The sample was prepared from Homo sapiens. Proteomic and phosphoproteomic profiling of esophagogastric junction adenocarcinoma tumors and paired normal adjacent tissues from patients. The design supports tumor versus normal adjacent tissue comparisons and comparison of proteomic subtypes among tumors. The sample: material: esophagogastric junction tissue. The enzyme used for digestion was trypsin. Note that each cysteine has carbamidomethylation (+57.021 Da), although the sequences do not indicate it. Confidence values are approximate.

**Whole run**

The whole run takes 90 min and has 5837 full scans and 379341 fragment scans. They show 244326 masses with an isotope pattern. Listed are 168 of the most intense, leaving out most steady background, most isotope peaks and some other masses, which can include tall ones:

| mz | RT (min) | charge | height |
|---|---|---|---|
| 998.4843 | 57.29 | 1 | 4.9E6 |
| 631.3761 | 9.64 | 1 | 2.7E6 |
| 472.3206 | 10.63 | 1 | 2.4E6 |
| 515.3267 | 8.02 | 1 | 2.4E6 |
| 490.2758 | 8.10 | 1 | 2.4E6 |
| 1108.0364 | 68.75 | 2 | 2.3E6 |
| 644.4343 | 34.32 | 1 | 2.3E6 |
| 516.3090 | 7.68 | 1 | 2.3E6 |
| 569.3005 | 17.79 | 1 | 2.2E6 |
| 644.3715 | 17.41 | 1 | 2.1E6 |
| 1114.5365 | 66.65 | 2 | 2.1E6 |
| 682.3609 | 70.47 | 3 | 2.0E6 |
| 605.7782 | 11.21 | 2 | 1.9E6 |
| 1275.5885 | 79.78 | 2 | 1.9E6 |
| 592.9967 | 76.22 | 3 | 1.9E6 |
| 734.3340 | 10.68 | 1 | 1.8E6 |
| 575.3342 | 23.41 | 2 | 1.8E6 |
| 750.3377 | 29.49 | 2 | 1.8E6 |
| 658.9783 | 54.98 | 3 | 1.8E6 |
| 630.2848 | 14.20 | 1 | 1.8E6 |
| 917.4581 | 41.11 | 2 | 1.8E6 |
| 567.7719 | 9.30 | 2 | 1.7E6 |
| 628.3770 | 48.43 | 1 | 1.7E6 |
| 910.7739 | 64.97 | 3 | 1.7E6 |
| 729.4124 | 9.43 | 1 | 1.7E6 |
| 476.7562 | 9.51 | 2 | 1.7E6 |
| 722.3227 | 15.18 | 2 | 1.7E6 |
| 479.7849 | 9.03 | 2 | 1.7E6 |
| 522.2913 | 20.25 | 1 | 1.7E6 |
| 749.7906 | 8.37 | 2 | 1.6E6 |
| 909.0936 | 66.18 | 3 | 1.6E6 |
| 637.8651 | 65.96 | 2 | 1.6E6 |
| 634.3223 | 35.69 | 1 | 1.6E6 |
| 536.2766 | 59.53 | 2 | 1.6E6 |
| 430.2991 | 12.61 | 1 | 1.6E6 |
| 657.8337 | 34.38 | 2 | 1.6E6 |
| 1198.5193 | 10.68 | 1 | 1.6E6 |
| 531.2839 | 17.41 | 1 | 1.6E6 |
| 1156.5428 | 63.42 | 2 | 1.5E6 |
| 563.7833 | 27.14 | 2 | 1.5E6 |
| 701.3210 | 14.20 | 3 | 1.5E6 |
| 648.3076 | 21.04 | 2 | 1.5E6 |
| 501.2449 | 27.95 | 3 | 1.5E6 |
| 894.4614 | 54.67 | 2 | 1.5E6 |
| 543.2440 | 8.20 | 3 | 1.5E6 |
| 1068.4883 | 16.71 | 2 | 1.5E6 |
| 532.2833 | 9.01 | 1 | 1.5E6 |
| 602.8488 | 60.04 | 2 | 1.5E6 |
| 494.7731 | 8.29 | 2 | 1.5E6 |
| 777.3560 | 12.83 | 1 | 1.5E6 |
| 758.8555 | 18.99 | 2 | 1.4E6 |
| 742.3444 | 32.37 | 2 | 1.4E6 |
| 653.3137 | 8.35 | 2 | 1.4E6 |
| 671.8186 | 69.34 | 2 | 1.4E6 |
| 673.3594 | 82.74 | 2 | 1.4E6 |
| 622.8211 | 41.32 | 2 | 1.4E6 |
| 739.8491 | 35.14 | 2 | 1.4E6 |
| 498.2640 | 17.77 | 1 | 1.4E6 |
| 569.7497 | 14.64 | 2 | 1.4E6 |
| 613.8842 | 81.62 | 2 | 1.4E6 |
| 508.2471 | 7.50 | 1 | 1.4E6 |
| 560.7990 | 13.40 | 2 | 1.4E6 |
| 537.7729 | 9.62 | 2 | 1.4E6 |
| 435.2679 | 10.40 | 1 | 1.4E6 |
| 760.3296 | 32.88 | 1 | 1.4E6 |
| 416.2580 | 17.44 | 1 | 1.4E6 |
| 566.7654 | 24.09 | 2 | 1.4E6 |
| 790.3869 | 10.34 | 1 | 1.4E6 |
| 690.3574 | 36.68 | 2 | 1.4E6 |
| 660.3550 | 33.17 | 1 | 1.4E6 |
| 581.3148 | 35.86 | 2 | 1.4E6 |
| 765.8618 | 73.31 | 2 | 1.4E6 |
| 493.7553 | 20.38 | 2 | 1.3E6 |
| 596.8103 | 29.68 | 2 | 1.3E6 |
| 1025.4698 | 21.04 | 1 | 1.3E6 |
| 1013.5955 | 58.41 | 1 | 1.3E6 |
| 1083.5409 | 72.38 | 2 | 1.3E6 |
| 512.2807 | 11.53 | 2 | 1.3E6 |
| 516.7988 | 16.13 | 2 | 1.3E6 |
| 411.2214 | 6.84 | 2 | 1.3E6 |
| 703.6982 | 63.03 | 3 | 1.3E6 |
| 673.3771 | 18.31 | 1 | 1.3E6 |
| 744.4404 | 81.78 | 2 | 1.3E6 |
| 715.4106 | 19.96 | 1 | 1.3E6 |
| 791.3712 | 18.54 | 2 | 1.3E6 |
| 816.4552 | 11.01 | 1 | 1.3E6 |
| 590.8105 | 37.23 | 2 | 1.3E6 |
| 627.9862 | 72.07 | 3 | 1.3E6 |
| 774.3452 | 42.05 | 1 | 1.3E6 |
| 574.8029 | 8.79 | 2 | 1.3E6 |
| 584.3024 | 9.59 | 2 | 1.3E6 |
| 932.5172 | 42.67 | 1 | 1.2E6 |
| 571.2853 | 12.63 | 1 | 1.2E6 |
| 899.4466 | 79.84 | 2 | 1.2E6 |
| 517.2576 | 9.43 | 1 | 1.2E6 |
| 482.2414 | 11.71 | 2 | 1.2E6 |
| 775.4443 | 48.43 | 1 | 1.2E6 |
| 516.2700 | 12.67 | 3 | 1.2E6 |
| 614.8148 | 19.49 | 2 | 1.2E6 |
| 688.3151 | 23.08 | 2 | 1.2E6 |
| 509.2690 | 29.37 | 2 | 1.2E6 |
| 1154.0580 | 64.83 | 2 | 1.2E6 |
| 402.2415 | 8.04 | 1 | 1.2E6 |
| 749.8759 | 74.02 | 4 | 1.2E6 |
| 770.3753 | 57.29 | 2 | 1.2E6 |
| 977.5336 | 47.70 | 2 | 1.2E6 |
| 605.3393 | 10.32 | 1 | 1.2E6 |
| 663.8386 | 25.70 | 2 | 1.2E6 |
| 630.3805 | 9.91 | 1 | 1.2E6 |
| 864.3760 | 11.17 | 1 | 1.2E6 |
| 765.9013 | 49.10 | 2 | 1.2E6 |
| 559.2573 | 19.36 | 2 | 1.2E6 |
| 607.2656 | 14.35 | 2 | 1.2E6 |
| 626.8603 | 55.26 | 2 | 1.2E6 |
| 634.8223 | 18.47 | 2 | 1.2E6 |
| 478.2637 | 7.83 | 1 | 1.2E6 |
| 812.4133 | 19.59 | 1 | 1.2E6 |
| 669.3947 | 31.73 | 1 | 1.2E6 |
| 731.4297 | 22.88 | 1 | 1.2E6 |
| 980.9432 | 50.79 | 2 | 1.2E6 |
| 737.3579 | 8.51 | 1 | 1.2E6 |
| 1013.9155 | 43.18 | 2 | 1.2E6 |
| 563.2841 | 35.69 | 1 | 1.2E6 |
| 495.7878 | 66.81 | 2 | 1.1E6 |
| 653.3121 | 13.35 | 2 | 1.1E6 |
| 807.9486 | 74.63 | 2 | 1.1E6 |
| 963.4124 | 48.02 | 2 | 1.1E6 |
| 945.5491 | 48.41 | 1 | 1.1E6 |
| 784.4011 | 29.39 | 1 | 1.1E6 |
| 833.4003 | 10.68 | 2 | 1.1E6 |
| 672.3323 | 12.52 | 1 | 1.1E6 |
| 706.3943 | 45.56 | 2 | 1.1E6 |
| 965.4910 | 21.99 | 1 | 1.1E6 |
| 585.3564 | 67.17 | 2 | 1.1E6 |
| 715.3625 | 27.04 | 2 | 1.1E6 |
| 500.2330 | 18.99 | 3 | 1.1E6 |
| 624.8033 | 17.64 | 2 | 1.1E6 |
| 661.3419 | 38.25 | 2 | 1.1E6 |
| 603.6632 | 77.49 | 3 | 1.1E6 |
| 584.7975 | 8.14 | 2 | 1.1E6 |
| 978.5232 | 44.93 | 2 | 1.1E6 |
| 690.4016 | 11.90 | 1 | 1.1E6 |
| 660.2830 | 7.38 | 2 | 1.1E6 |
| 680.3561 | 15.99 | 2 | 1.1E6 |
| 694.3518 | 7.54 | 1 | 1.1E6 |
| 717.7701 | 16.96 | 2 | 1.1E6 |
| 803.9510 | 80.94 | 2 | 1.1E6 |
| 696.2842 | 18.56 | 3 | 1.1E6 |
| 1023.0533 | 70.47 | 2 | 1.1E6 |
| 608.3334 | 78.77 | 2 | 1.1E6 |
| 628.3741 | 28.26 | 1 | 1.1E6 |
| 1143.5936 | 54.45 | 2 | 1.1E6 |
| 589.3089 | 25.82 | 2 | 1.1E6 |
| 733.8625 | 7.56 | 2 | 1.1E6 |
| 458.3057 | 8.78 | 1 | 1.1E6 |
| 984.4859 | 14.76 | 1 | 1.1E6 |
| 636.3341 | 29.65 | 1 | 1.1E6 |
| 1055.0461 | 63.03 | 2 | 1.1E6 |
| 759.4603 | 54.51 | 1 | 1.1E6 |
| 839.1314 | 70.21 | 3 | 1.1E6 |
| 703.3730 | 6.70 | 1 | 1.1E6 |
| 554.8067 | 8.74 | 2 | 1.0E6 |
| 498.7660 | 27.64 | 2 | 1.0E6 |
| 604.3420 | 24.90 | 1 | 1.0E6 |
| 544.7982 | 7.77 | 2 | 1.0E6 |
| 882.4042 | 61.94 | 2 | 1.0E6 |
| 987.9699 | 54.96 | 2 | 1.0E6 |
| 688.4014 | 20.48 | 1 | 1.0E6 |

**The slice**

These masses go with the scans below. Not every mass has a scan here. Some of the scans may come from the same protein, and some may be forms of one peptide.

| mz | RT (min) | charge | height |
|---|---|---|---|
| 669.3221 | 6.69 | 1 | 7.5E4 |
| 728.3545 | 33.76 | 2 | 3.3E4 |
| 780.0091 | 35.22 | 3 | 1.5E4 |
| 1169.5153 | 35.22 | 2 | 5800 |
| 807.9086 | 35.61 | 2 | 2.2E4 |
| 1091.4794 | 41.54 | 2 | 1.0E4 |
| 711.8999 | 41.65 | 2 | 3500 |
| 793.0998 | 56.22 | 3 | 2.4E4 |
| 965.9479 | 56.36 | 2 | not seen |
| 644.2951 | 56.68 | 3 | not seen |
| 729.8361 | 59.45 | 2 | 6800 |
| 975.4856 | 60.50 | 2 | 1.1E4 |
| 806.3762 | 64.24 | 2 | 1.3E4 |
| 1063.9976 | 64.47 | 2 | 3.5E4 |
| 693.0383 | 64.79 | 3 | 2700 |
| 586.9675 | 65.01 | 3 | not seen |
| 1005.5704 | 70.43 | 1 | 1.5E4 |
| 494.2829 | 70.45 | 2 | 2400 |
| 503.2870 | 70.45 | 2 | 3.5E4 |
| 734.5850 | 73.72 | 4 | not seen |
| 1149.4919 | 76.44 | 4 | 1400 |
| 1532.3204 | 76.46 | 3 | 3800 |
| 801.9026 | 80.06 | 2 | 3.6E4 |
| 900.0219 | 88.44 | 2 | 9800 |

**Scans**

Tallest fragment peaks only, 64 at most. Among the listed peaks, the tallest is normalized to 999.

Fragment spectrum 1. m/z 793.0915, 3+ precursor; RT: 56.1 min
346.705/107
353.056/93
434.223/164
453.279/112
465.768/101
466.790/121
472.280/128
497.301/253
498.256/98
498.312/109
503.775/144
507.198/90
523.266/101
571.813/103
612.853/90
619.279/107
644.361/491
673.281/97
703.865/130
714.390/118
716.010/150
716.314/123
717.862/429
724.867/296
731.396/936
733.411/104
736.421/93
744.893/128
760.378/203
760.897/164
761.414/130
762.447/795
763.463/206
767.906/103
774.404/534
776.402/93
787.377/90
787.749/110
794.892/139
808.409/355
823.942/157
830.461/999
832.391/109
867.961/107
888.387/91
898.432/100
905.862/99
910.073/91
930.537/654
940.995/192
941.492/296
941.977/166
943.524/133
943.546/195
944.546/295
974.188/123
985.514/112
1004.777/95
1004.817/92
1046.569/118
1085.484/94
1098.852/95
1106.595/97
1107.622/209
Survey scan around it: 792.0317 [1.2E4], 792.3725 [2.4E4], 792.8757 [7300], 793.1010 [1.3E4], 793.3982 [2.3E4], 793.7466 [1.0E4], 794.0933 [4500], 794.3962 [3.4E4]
Peptide: ASKPLPPAPAPDEYLVSPITGEK
How sure: probable, 90%
Explained peaks: y4 (434.223), b10++ (465.768), y9++ (472.280), b5 (497.301), int(PITGE) (498.256), b12++ (571.813), y6 (644.361), int(PAPDEY) (673.281), b14++ (717.862), y7 (731.396), b8 (762.447), b15++ (774.404), y15++ (808.409), b16++ (823.942), y8 (830.461), b10 (930.537), y18++ (940.995), y18++ M+1 (941.492), y9 (943.546), y10 (1106.595)

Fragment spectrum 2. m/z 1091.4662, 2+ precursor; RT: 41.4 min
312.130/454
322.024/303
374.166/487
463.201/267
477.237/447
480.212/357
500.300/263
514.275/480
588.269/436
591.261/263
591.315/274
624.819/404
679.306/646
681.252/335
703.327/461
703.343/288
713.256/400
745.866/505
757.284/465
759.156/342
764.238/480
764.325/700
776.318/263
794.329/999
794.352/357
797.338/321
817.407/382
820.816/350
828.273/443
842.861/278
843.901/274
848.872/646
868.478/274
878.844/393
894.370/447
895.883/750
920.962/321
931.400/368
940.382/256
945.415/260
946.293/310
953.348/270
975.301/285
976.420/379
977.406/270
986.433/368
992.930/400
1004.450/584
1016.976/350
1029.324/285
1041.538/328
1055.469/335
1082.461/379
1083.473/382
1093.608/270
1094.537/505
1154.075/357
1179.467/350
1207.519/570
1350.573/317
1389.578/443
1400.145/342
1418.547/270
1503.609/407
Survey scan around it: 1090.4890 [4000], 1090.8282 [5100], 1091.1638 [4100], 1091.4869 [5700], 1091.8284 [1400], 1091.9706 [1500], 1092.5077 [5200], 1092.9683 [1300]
Peptide: SFSASQADPLSDPDQMNEDK
How sure: probable, 90%
Explained peaks: b5 (480.212), b7 (679.306), y6 (764.325), b8-H2O (776.318), b8 (794.329), y15-H2O++ (842.861), y8 (976.420), b10 (1004.450), parent-H2O++ (1082.461), y13 (1503.609)

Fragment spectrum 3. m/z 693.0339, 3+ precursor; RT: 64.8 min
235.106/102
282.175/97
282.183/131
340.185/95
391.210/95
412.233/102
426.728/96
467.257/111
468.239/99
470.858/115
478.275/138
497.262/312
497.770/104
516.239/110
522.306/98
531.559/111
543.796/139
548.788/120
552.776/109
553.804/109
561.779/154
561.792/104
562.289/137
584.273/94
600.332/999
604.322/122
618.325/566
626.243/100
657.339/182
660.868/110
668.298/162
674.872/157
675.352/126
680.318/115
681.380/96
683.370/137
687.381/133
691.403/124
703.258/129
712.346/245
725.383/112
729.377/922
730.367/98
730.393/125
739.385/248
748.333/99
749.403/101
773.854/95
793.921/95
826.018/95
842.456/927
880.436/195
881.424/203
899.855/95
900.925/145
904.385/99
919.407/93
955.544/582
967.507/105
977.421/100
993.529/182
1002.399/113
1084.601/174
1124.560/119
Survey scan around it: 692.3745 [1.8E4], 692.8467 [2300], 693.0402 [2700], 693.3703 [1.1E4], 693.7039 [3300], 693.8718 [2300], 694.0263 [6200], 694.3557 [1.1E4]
Peptide: PEKEVEPALELLEPIDQK
How sure: probable, 90%
Explained peaks: int(LEP) (340.185), y8++ (478.275), b9++ (497.262), b10-H2O++ (552.776), b10++ (561.792), b10++ M+1 (562.289), y5 (600.332), b11++ (618.325), b12++ (674.872), b6 (712.346), y6 (729.377), b13-H2O++ (730.393), b13++ (739.385), y7 (842.456), b8 (880.436), y8 (955.544), b9 (993.529), y9 (1084.601)

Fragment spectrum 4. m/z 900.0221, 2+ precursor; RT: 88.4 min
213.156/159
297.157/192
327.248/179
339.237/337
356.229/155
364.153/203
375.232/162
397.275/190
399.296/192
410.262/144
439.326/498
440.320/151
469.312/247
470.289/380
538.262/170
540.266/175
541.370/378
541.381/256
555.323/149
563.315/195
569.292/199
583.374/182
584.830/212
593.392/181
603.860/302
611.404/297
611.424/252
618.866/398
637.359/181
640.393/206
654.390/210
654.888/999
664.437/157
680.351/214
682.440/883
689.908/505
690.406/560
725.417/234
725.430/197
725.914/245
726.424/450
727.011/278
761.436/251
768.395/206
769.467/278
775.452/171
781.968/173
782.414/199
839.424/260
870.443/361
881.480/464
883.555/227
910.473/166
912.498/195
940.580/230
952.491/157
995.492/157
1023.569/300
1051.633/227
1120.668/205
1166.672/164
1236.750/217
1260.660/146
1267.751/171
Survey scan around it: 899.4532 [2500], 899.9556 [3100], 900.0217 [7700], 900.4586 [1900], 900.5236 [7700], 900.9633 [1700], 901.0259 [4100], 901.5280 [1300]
Peptide: VIILTAAAQGIGQAAALAF
How sure: probable, 85%
Runners-up: anything else, unlikely, 15%
Explained peaks: b2 (213.156), b4 (439.326), y6 (563.315), b6-H2O (593.392), b6 (611.404), b7-H2O (664.437), b7 (682.440), b11 (1051.633)

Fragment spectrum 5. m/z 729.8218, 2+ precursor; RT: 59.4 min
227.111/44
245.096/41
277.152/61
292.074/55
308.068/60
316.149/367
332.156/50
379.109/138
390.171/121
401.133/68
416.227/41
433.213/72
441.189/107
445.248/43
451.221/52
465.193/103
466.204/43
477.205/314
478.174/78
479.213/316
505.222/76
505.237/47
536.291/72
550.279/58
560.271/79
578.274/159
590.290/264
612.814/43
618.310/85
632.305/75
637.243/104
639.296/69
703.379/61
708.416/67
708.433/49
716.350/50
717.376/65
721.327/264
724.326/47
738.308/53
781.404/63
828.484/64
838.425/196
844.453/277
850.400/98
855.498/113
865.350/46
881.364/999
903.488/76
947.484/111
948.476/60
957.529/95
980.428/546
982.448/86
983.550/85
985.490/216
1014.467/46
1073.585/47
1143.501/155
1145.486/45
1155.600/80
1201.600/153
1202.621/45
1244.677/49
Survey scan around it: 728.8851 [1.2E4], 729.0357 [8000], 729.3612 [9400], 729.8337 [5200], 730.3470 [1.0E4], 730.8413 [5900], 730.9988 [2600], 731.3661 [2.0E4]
Peptide: SDIYVCMISYAH
How sure: confident, 99%
Explained peaks: y2 (227.111), int(IY) (277.152), int(CM) (292.074), b3 (316.149), y3 (390.171), y7++ (441.189), y4 (477.205), b4 (479.213), b5-H2O (560.271), b5 (578.274), y5 (590.290), y6 (721.327), b6 (738.308), y7 (881.364), y8 (980.428), b8 (982.448), y9 (1143.501)

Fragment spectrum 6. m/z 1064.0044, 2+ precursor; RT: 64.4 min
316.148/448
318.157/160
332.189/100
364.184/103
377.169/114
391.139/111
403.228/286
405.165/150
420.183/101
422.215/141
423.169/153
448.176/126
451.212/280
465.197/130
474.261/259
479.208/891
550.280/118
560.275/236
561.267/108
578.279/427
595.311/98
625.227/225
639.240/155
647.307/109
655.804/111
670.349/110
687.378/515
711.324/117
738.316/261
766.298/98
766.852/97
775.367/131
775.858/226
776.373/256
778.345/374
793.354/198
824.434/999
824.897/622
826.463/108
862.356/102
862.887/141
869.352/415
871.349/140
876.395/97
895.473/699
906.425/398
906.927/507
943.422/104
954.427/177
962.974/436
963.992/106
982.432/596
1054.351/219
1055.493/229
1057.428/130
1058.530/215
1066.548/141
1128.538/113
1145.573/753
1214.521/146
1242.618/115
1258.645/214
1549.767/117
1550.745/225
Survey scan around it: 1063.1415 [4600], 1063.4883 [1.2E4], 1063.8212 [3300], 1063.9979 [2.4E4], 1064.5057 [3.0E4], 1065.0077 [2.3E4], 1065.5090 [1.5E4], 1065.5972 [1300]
Against scan 5, this peptide measures about 668.37 Da heavier. The peaks in common include that scan's b3, b4, b5, b6 and b8. Shifted by that mass, divided by the ion's charge: scan 5's y2 to 895.473 (y9 here), y3 to 1058.530 (y10 here), y4 to 1145.573 (y11 here), y5 to 1258.645 (y12 here), y7++ to 775.367 (y14++ here).
Peptide: SDIYVCMISYAHNVAAQGK
How sure: confident, 99%
Explained peaks: b3 (316.148), y3 (332.189), int(ISY) (364.184), y4 (403.228), int(AHNV) (422.215), int(YVC) (423.169), y5 (474.261), b4 (479.208), a5 (550.280), b5-H2O (560.275), b5 (578.279), y7-NH3 (670.349), y7 (687.378), b6 (738.316), y14-NH3++ (766.852), y14++ (775.367), y8 (824.434), y15++ (824.897), b15++ (862.887), b7 (869.352), y9 (895.473), y16++ (906.425), y16++ M+1 (906.927), y17++ (962.974), b8 (982.432), parent-NH3++ (1055.493), y10 (1058.530), y11-NH3 (1128.538), y11 (1145.573), b10-H2O (1214.521), y12 (1258.645)

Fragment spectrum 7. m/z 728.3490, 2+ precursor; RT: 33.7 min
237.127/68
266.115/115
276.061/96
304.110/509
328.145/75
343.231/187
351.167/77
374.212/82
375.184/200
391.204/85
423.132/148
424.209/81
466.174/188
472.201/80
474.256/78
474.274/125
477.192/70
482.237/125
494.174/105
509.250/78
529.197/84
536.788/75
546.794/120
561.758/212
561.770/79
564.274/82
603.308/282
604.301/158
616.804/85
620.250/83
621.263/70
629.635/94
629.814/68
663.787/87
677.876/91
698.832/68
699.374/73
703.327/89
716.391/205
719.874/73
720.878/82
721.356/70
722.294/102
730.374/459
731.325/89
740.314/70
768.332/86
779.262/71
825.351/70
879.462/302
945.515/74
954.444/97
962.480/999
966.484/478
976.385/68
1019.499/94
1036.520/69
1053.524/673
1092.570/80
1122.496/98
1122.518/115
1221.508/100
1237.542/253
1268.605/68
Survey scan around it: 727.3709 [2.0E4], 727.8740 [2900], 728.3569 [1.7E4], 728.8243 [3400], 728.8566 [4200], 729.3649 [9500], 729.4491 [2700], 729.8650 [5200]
Peptide: TSDVSSYLEGQAAK
How sure: confident, 99%
Explained peaks: b3 (304.110), b5-H2O (472.201), y5 (474.274), y6 (603.308), y7-NH3 (699.374), y7 (716.391), b7-H2O (722.294), b7 (740.314), y8 (879.462), y9 (966.484), y10 (1053.524), b12-NH3 (1221.508)

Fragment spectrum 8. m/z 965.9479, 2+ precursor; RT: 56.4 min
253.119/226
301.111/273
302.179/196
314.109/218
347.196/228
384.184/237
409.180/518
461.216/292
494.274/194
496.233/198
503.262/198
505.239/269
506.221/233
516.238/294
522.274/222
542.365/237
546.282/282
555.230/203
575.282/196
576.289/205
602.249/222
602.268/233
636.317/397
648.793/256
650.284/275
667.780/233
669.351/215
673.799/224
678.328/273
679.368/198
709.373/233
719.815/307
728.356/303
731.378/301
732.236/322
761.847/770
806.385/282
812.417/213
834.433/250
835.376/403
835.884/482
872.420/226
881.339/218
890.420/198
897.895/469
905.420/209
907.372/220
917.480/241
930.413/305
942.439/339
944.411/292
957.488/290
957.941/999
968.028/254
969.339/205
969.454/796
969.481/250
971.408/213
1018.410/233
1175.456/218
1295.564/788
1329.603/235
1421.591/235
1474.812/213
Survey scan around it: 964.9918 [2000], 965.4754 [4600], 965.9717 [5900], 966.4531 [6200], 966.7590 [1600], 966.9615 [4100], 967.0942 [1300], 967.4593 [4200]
Peptide: FNFLNPNDPYHAYYR
How sure: probable, 90%
Explained peaks: b3 (409.180), a4 (494.274), b4-NH3 (505.239), b4 (522.274), b5 (636.317), y12++ (761.847), y13++ (835.376), y13++ M+1 (835.884), y6 (872.420), b8-H2O (944.411), y7 (969.454), y10 (1295.564)

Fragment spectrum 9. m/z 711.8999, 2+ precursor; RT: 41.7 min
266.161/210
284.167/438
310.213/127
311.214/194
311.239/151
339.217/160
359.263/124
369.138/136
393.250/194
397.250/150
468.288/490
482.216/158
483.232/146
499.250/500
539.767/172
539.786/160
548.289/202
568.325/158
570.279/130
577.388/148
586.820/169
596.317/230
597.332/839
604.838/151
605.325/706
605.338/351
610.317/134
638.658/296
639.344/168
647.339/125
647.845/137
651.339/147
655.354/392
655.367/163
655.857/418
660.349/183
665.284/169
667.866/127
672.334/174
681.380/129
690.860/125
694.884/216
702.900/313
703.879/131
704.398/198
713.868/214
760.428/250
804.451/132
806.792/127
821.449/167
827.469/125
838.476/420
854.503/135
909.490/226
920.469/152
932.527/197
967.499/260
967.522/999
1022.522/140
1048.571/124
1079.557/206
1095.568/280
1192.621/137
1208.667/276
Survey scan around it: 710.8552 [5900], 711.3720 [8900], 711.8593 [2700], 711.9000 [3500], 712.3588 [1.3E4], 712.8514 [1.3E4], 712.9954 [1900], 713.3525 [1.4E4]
Peptide: ITLQEQIEAIHK
How sure: confident, 99%
Explained peaks: y2-H2O (266.161), y2 (284.167), b3-H2O (310.213), y3 (397.250), y4 (468.288), int(LQEQ) (499.250), y9-NH3++ (539.786), y9++ (548.289), y10-NH3++ (596.317), y5 (597.332), y10++ (604.838), y11++ (655.354), y11++ M+1 (655.857), parent-H2O++ (702.900), y7-NH3 (821.449), y7 (838.476), y8 (967.522), y9 (1095.568), y10 (1208.667)

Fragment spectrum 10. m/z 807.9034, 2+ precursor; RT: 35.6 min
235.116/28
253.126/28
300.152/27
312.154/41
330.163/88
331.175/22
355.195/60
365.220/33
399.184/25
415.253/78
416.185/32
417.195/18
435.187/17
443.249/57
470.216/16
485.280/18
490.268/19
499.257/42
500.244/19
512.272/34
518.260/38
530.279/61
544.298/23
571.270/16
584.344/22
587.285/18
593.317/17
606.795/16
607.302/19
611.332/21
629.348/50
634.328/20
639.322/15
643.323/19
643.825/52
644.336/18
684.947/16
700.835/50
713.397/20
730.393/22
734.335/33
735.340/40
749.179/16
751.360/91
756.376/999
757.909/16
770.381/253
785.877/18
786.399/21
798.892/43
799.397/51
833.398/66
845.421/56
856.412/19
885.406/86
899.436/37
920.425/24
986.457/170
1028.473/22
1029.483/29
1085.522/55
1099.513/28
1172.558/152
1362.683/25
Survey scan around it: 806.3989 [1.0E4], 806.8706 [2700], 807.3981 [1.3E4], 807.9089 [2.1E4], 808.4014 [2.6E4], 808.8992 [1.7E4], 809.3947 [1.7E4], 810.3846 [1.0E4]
Peptide: LTDISVTDPEKYPH
How sure: confident, 99%
Explained peaks: y2-H2O (235.116), y2 (253.126), b3-H2O (312.154), b3 (330.163), int(PEK) (355.195), a4 (415.253), int(TDIS) (417.195), b4 (443.249), b5-H2O (512.272), int(PEKY) (518.260), b5 (530.279), b6-H2O (611.332), b6 (629.348), y11++ (643.323), y12++ (700.835), b7 (730.393), y13++ (751.360), y6 (770.381), parent-H2O++ (798.892), parent-H2O++ M+1 (799.397), b8 (845.421), y7 (885.406), y8 (986.457), y9 (1085.522), y10 (1172.558), b12 (1362.683)

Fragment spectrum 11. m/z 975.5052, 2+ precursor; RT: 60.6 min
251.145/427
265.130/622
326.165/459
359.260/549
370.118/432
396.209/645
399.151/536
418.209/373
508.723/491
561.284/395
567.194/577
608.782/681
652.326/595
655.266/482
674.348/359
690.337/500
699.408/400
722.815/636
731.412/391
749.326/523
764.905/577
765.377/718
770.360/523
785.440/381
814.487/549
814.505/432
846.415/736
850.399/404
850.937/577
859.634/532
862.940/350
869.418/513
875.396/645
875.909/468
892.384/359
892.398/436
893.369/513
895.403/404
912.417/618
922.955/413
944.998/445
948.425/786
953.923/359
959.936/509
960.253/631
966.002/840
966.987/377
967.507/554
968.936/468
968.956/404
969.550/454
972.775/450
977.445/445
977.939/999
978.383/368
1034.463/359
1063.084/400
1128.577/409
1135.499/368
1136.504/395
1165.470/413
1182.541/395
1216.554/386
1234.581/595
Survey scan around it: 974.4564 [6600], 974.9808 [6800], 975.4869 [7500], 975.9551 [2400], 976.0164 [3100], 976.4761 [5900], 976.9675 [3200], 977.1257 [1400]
Peptide: HLYFESDAATVNEIVLK with an M+1 precursor
How sure: possible, 45%
Runners-up: anything else, possible, 55%
Explained peaks: y3 (359.260), b3-H2O (396.209), b9-H2O++ (508.723), b4 (561.284), b11-H2O++ (608.782), b5 (690.337), y7 (814.505), b7 (892.384), parent-H2O++ (966.002), y9-NH3 (969.550), b9 (1034.463), b10 (1135.499), b10 M+1 (1136.504), b11-H2O (1216.554), b11 (1234.581)

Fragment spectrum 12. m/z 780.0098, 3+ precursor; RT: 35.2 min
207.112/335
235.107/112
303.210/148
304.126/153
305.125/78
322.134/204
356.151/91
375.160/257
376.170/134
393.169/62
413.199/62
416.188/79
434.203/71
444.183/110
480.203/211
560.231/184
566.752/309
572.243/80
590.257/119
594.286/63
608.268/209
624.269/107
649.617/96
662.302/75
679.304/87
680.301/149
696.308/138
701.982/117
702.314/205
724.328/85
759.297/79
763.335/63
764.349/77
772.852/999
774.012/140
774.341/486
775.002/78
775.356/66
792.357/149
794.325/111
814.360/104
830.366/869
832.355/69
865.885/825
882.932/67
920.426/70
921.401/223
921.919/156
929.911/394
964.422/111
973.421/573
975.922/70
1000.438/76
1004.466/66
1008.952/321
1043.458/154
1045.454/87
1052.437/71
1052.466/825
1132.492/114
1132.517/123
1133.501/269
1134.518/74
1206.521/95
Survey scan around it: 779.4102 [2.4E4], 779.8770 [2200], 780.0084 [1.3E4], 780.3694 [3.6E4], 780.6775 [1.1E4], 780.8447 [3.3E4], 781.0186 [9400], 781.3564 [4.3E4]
Relative to scan 2, the neutral mass is about 156.09 Da heavier. Shared peaks include that scan's b5, b7, b8 and b10. Moved by the same mass: scan 2's y6 to 920.426 (y7 here), y8 to 1132.517 (y9 here).
Peptide: SFSASQADPLSDPDQMNEDKR
How sure: confident, 99%
Explained peaks: a2 (207.112), b2 (235.107), y2 (303.210), b3-H2O (304.126), b3 (322.134), b4-H2O (375.160), b4 (393.169), int(DPLS) (413.199), b5 (480.203), y9++ (566.752), b6-H2O (590.257), b6 (608.268), y10++ (624.269), b7 (679.304), y19+++ (701.982), y19+++ M+1 (702.314), y12++ (724.328), y13-NH3++ (764.349), y13++ (772.852), parent-H2O+++ (774.012), parent-NH3+++ (774.341), y6 (792.357), b8 (794.325), y14++ (830.366), y15++ (865.885), y7 (920.426), y16-NH3++ (921.401), y16++ (929.911), y17-H2O++ (964.422), y17++ (973.421), y18-NH3++ (1000.438), b10 (1004.466), y18++ (1008.952), y19-H2O++ (1043.458), y19++ (1052.466), y9 (1132.517), b12 (1206.521)

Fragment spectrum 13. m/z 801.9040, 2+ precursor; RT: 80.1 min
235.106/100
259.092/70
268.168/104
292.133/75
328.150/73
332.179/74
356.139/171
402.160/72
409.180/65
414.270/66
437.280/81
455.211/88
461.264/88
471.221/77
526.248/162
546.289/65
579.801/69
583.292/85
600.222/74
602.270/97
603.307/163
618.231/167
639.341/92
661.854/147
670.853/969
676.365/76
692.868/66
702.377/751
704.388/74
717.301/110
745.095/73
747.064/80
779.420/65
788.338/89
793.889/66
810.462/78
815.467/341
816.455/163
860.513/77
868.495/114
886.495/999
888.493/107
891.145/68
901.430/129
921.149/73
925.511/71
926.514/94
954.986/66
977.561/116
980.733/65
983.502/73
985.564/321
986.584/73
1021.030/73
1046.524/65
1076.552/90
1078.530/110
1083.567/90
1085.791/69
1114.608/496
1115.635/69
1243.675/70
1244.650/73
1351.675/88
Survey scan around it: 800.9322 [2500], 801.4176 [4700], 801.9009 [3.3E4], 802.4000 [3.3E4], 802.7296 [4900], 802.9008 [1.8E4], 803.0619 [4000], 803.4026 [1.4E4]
Peptide: DFPEEVAIVEELGR
How sure: confident, 99%
Explained peaks: a2 (235.106), int(EE) (259.092), int(PEEV) (455.211), int(PEEVA) (526.248), b5-H2O (600.222), y5 (603.307), b5 (618.231), y12-H2O++ (661.854), y12++ (670.853), y6 (702.377), b6 (717.301), b7 (788.338), y7 (815.467), y8-H2O (868.495), y8 (886.495), b8 (901.430), y9 (985.564), y10 (1114.608)

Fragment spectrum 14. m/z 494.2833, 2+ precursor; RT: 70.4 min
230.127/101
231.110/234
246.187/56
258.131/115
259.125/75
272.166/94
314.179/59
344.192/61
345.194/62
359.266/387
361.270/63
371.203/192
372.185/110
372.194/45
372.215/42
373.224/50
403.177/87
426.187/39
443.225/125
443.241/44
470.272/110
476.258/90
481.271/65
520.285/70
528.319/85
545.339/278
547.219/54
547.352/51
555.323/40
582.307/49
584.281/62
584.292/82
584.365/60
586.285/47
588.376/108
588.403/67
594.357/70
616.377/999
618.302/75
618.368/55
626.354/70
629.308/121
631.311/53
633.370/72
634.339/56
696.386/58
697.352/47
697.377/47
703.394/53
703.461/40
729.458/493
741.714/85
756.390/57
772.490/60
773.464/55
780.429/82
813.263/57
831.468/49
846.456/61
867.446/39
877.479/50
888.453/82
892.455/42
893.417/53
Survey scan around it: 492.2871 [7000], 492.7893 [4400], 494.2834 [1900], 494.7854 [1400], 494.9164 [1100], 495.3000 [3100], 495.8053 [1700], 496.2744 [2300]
Peptide: (pyro)-EFIAWLVK
How sure: possible, 45%
Runners-up: anything else, possible, 55%
Explained peaks: a2 (231.110), a3 (344.192), y3 (359.266), int(IAW) (371.203), b3 (372.194), b4 (443.225), int(AWLV) (470.272), y4-NH3 (528.319), y4 (545.339), y5 (616.377), b5 (629.308), y6 (729.458)

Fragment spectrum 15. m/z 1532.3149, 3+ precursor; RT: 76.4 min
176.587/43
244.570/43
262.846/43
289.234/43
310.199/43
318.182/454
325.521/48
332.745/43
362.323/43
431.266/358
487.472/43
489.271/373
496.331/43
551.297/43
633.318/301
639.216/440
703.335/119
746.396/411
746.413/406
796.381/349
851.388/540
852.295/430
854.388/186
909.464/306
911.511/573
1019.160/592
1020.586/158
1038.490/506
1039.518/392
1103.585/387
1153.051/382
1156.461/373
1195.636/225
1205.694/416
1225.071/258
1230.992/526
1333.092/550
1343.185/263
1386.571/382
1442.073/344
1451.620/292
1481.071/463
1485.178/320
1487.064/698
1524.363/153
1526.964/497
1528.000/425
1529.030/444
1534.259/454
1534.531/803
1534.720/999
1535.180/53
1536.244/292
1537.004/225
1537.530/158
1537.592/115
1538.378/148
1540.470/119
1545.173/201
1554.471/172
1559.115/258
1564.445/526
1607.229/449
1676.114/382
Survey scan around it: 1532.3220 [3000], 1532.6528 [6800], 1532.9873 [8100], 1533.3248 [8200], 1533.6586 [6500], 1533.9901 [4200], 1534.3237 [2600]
Peptide: FVAISDLYEPIDDGCESQVFCSCSYDATTHFETTCNDIK
How sure: possible, 60%
Runners-up: anything else, possible, 40%
Explained peaks: b3 (318.182), b4 (431.266), y4 (489.271), b6 (633.318), b7 (746.413), y7 (851.388), b8 (909.464), y24-NH3++ (1442.073), y26++ (1559.115)

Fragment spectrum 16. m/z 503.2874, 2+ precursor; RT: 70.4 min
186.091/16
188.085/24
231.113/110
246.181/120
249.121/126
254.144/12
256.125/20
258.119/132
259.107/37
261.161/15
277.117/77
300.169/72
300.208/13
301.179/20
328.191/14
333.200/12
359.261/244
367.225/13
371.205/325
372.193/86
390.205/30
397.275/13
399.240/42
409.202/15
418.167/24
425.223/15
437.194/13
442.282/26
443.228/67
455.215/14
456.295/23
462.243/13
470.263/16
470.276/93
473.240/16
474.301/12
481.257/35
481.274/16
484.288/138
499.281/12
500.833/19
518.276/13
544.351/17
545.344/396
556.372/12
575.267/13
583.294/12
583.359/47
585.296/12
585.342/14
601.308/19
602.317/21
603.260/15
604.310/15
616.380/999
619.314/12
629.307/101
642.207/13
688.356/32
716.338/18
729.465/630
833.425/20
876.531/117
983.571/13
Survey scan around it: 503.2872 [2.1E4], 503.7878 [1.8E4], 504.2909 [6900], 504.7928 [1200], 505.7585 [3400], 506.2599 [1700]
Peptide: EFIAWLVK
How sure: confident, 99%
Explained peaks: y2 (246.181), a2 (249.121), b2-H2O (259.107), int(FI) (261.161), b2 (277.117), int(WL) (300.169), y3 (359.261), int(IAW) (371.205), b3-H2O (372.193), b3 (390.205), int(WLV) (399.240), b4-H2O (443.228), int(AWLV) (470.276), int(IAWL) (484.288), int(FIAW) (518.276), y4 (545.344), y5 (616.380), b5-H2O (629.307), y6 (729.465), y7 (876.531)

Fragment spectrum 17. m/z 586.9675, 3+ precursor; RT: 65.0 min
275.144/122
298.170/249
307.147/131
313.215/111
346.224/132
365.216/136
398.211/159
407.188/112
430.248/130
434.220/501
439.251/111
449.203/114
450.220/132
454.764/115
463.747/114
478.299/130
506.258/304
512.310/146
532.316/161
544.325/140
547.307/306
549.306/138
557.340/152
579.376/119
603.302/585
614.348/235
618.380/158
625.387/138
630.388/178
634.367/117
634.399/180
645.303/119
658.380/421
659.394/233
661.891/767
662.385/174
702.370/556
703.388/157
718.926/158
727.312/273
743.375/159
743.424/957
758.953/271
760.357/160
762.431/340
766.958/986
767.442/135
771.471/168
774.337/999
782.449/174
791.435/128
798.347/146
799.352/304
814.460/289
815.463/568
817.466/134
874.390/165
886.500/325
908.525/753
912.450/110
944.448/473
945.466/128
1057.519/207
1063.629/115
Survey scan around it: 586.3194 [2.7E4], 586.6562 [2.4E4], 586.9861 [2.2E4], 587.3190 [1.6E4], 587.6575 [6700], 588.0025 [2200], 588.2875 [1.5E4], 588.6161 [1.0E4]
Relative to scan 13, this peptide measures about 156.09 Da heavier. Shared peaks include scan 13's y5, y6, y7 and y8. Shifted by that mass: that scan's b5 to 774.337 (b6 here), b8 to 1057.519 (b9 here).
Peptide: RDFPEEVAIVEELGR
How sure: probable, 90%
Explained peaks: y10-NH3++ (549.306), y5 (603.302), b5 (645.303), y6 (702.370), b6 (774.337), y7 (815.463), y8 (886.500), b8 (944.448), b9 (1057.519)
Looks chimeric with: IHFPLATYAPVISAEK (3+, m/z 586.32): y4 (434.220), y5 (547.307), y7 (743.424), y8 (814.460)

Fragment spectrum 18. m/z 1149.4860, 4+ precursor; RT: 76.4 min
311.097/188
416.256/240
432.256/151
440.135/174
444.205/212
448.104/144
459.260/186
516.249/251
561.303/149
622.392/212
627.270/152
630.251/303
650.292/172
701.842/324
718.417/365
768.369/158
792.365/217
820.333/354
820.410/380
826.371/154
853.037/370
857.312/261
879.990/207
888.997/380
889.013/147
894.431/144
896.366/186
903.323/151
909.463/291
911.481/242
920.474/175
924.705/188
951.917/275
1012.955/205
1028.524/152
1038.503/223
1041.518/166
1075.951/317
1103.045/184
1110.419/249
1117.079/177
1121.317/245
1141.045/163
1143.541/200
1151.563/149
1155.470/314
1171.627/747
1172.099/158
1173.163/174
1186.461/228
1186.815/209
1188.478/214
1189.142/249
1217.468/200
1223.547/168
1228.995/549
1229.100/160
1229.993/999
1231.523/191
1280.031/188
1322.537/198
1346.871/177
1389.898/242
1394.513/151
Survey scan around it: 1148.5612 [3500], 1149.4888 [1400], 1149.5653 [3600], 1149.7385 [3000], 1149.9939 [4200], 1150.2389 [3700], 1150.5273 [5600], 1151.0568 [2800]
Peptide: FVAISDLYEPIDDGCESQVFCSCSYDATTHFETTCNDIK
How sure: possible, 60%
Runners-up: anything else, possible, 40%
Explained peaks: b8 (909.463), y16++ (951.917), b9 (1038.503), y19++ (1155.470), y30+++ (1186.461), y20++ (1228.995)

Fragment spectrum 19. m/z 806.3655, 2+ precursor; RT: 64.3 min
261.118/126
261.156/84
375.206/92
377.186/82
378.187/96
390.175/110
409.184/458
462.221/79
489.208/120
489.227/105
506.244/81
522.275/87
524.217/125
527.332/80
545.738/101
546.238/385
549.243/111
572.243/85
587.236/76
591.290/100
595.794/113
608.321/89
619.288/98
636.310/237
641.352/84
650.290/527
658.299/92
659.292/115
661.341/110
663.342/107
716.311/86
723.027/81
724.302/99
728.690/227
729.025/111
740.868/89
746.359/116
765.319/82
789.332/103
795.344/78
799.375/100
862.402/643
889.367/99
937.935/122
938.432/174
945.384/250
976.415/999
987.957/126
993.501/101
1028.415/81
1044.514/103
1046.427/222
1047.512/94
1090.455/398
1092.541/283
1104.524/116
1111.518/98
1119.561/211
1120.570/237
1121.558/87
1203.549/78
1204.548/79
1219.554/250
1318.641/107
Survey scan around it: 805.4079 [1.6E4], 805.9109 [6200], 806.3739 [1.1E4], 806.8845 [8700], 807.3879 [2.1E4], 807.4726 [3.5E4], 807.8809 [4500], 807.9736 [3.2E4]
Compared with scan 8, the neutral mass is about 319.16 Da lighter. The peaks in common include scan 8's b3, b4 and b5. Moved by the same mass: scan 8's y7 to 650.290 (y5 here), y10 to 976.415 (y8 here).
Peptide: FNFLNPNDPYHAY
How sure: confident, 99%
Explained peaks: y3 (390.175), b3 (409.184), b4 (522.275), y9++ (545.738), a5 (608.321), b5-NH3 (619.288), b5 (636.310), y5 (650.290), int(PNDPYH) (724.302), y6 (765.319), y8 (976.415), y9 (1090.455), y10 (1203.549), b10-H2O (1204.548)

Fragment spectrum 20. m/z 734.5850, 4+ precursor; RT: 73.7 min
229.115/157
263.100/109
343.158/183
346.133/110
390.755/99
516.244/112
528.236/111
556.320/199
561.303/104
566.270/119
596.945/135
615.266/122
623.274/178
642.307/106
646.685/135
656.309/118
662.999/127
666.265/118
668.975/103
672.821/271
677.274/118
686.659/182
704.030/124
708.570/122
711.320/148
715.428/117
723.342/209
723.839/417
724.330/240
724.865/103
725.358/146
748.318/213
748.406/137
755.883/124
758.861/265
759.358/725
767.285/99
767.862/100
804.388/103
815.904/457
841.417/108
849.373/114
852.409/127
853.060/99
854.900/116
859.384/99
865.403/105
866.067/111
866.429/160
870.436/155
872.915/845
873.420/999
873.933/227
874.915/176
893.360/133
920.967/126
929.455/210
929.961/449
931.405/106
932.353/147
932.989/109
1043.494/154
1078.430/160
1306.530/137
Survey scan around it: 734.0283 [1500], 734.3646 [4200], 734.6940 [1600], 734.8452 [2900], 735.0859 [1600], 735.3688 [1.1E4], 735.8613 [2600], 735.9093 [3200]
Peptide: ADGVFEEDSQIDIATVQDMLSSHHYK
How sure: probable, 90%
Explained peaks: b4 (343.158), y10++ (623.274), y11++ (672.821), y12++ (723.342), b7 (748.318), y13++ (758.861), y15++ (872.915), y15++ M+1 (873.420), y16++ (929.455), y16++ M+1 (929.961), b9-H2O (932.353), b10 (1078.430), b12 (1306.530)

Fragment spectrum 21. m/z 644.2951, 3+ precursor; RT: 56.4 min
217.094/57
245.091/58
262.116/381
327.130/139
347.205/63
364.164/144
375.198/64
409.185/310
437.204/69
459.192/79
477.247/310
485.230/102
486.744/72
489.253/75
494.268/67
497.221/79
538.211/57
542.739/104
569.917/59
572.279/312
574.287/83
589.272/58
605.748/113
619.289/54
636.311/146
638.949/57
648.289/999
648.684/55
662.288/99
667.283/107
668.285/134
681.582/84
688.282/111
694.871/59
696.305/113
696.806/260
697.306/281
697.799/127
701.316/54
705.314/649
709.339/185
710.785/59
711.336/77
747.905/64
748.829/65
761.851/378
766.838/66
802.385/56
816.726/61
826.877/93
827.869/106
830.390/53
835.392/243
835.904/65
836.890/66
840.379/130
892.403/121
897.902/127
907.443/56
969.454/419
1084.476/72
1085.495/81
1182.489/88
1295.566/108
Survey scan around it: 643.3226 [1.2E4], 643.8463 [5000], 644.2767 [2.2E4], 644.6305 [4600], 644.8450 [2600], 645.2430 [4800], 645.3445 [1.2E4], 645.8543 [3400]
Same neutral mass as scan 8, at another charge and at about the same time. Shared peaks include scan 8's b3, b5, y7, y10, y12++ and y13++.
Peptide: FNFLNPNDPYHAYYR
How sure: confident, 99%
Explained peaks: b2-NH3 (245.091), b2 (262.116), int(YY) (327.130), int(NFL) (375.198), b3 (409.185), y7++ (485.230), y8++ (542.739), y4 (572.279), b5-NH3 (619.289), b5 (636.311), y10++ (648.289), y11-H2O++ (696.305), y11-NH3++ (696.806), y11-NH3++ M+1 (697.306), y11++ (705.314), y5 (709.339), y12++ (761.851), y13-NH3++ (826.877), b7-NH3 (830.390), y13++ (835.392), y14++ (892.403), y7 (969.454), y8 (1084.476), y10 (1295.566)

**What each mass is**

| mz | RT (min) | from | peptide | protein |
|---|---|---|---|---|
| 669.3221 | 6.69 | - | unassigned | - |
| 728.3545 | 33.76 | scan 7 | TSDVSSYLEGQAAK | GCG |
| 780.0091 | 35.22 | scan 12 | SFSASQADPLSDPDQMNEDKR | GCG |
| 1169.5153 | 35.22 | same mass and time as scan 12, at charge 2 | SFSASQADPLSDPDQMNEDKR | GCG |
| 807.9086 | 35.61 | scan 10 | LTDISVTDPEKYPH | LSM2 |
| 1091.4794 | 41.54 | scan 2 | SFSASQADPLSDPDQMNEDK | GCG |
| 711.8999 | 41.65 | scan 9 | ITLQEQIEAIHK | SF3A1 |
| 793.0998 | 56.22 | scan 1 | ASKPLPPAPAPDEYLVSPITGEK | SF3A1 |
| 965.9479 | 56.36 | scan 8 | FNFLNPNDPYHAYYR | SF3A1 |
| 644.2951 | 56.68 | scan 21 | FNFLNPNDPYHAYYR | SF3A1 |
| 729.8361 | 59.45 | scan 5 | SDIYVCMISYAH | GDI1 |
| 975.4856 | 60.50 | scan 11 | HLYFESDAATVNEIVLK with an M+1 precursor (only a guess) | MAPKAP1, if the peptide is right |
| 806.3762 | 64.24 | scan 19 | FNFLNPNDPYHAY | SF3A1 |
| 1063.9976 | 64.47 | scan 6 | SDIYVCMISYAHNVAAQGK | GDI1 |
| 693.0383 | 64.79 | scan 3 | PEKEVEPALELLEPIDQK | GDI1 |
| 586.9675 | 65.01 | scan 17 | RDFPEEVAIVEELGR | GCG |
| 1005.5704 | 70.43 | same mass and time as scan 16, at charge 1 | EFIAWLVK | GCG |
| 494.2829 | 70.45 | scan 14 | (pyro)-EFIAWLVK (only a guess) | GCG, if the peptide is right |
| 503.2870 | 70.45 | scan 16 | EFIAWLVK | GCG |
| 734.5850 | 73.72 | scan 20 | ADGVFEEDSQIDIATVQDMLSSHHYK | MAPKAP1 |
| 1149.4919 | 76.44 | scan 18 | FVAISDLYEPIDDGCESQVFCSCSYDATTHFETTCNDIK (uncertain) | GDI1, if the peptide is right |
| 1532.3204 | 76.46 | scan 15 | FVAISDLYEPIDDGCESQVFCSCSYDATTHFETTCNDIK (uncertain) | GDI1, if the peptide is right |
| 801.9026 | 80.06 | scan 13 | DFPEEVAIVEELGR | GCG |
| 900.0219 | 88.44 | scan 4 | VIILTAAAQGIGQAAALAF | BDH2 |

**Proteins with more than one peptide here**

- Scans 1, 8, 9, 19 and 21: 4 peptides of Splicing factor 3A subunit 1 (SF3A1, Q15459). These scans cover residues 81-95, 397-419 and 520-531 of its 793 residues.
- Scans 2, 7, 12, 13, 16 and 17: 6 peptides of Pro-glucagon (GCG, P01275). These scans cover residues 32-52, 104-125 and 130-144 of its 180 residues. Scan 14 may belong here too.
- Scans 3, 5 and 6: 3 peptides of Rab GDP dissociation inhibitor alpha (GDI1, P31150). These scans cover residues 330-348 and 362-379 of its 447 residues. Scans 15 and 18 may belong here too.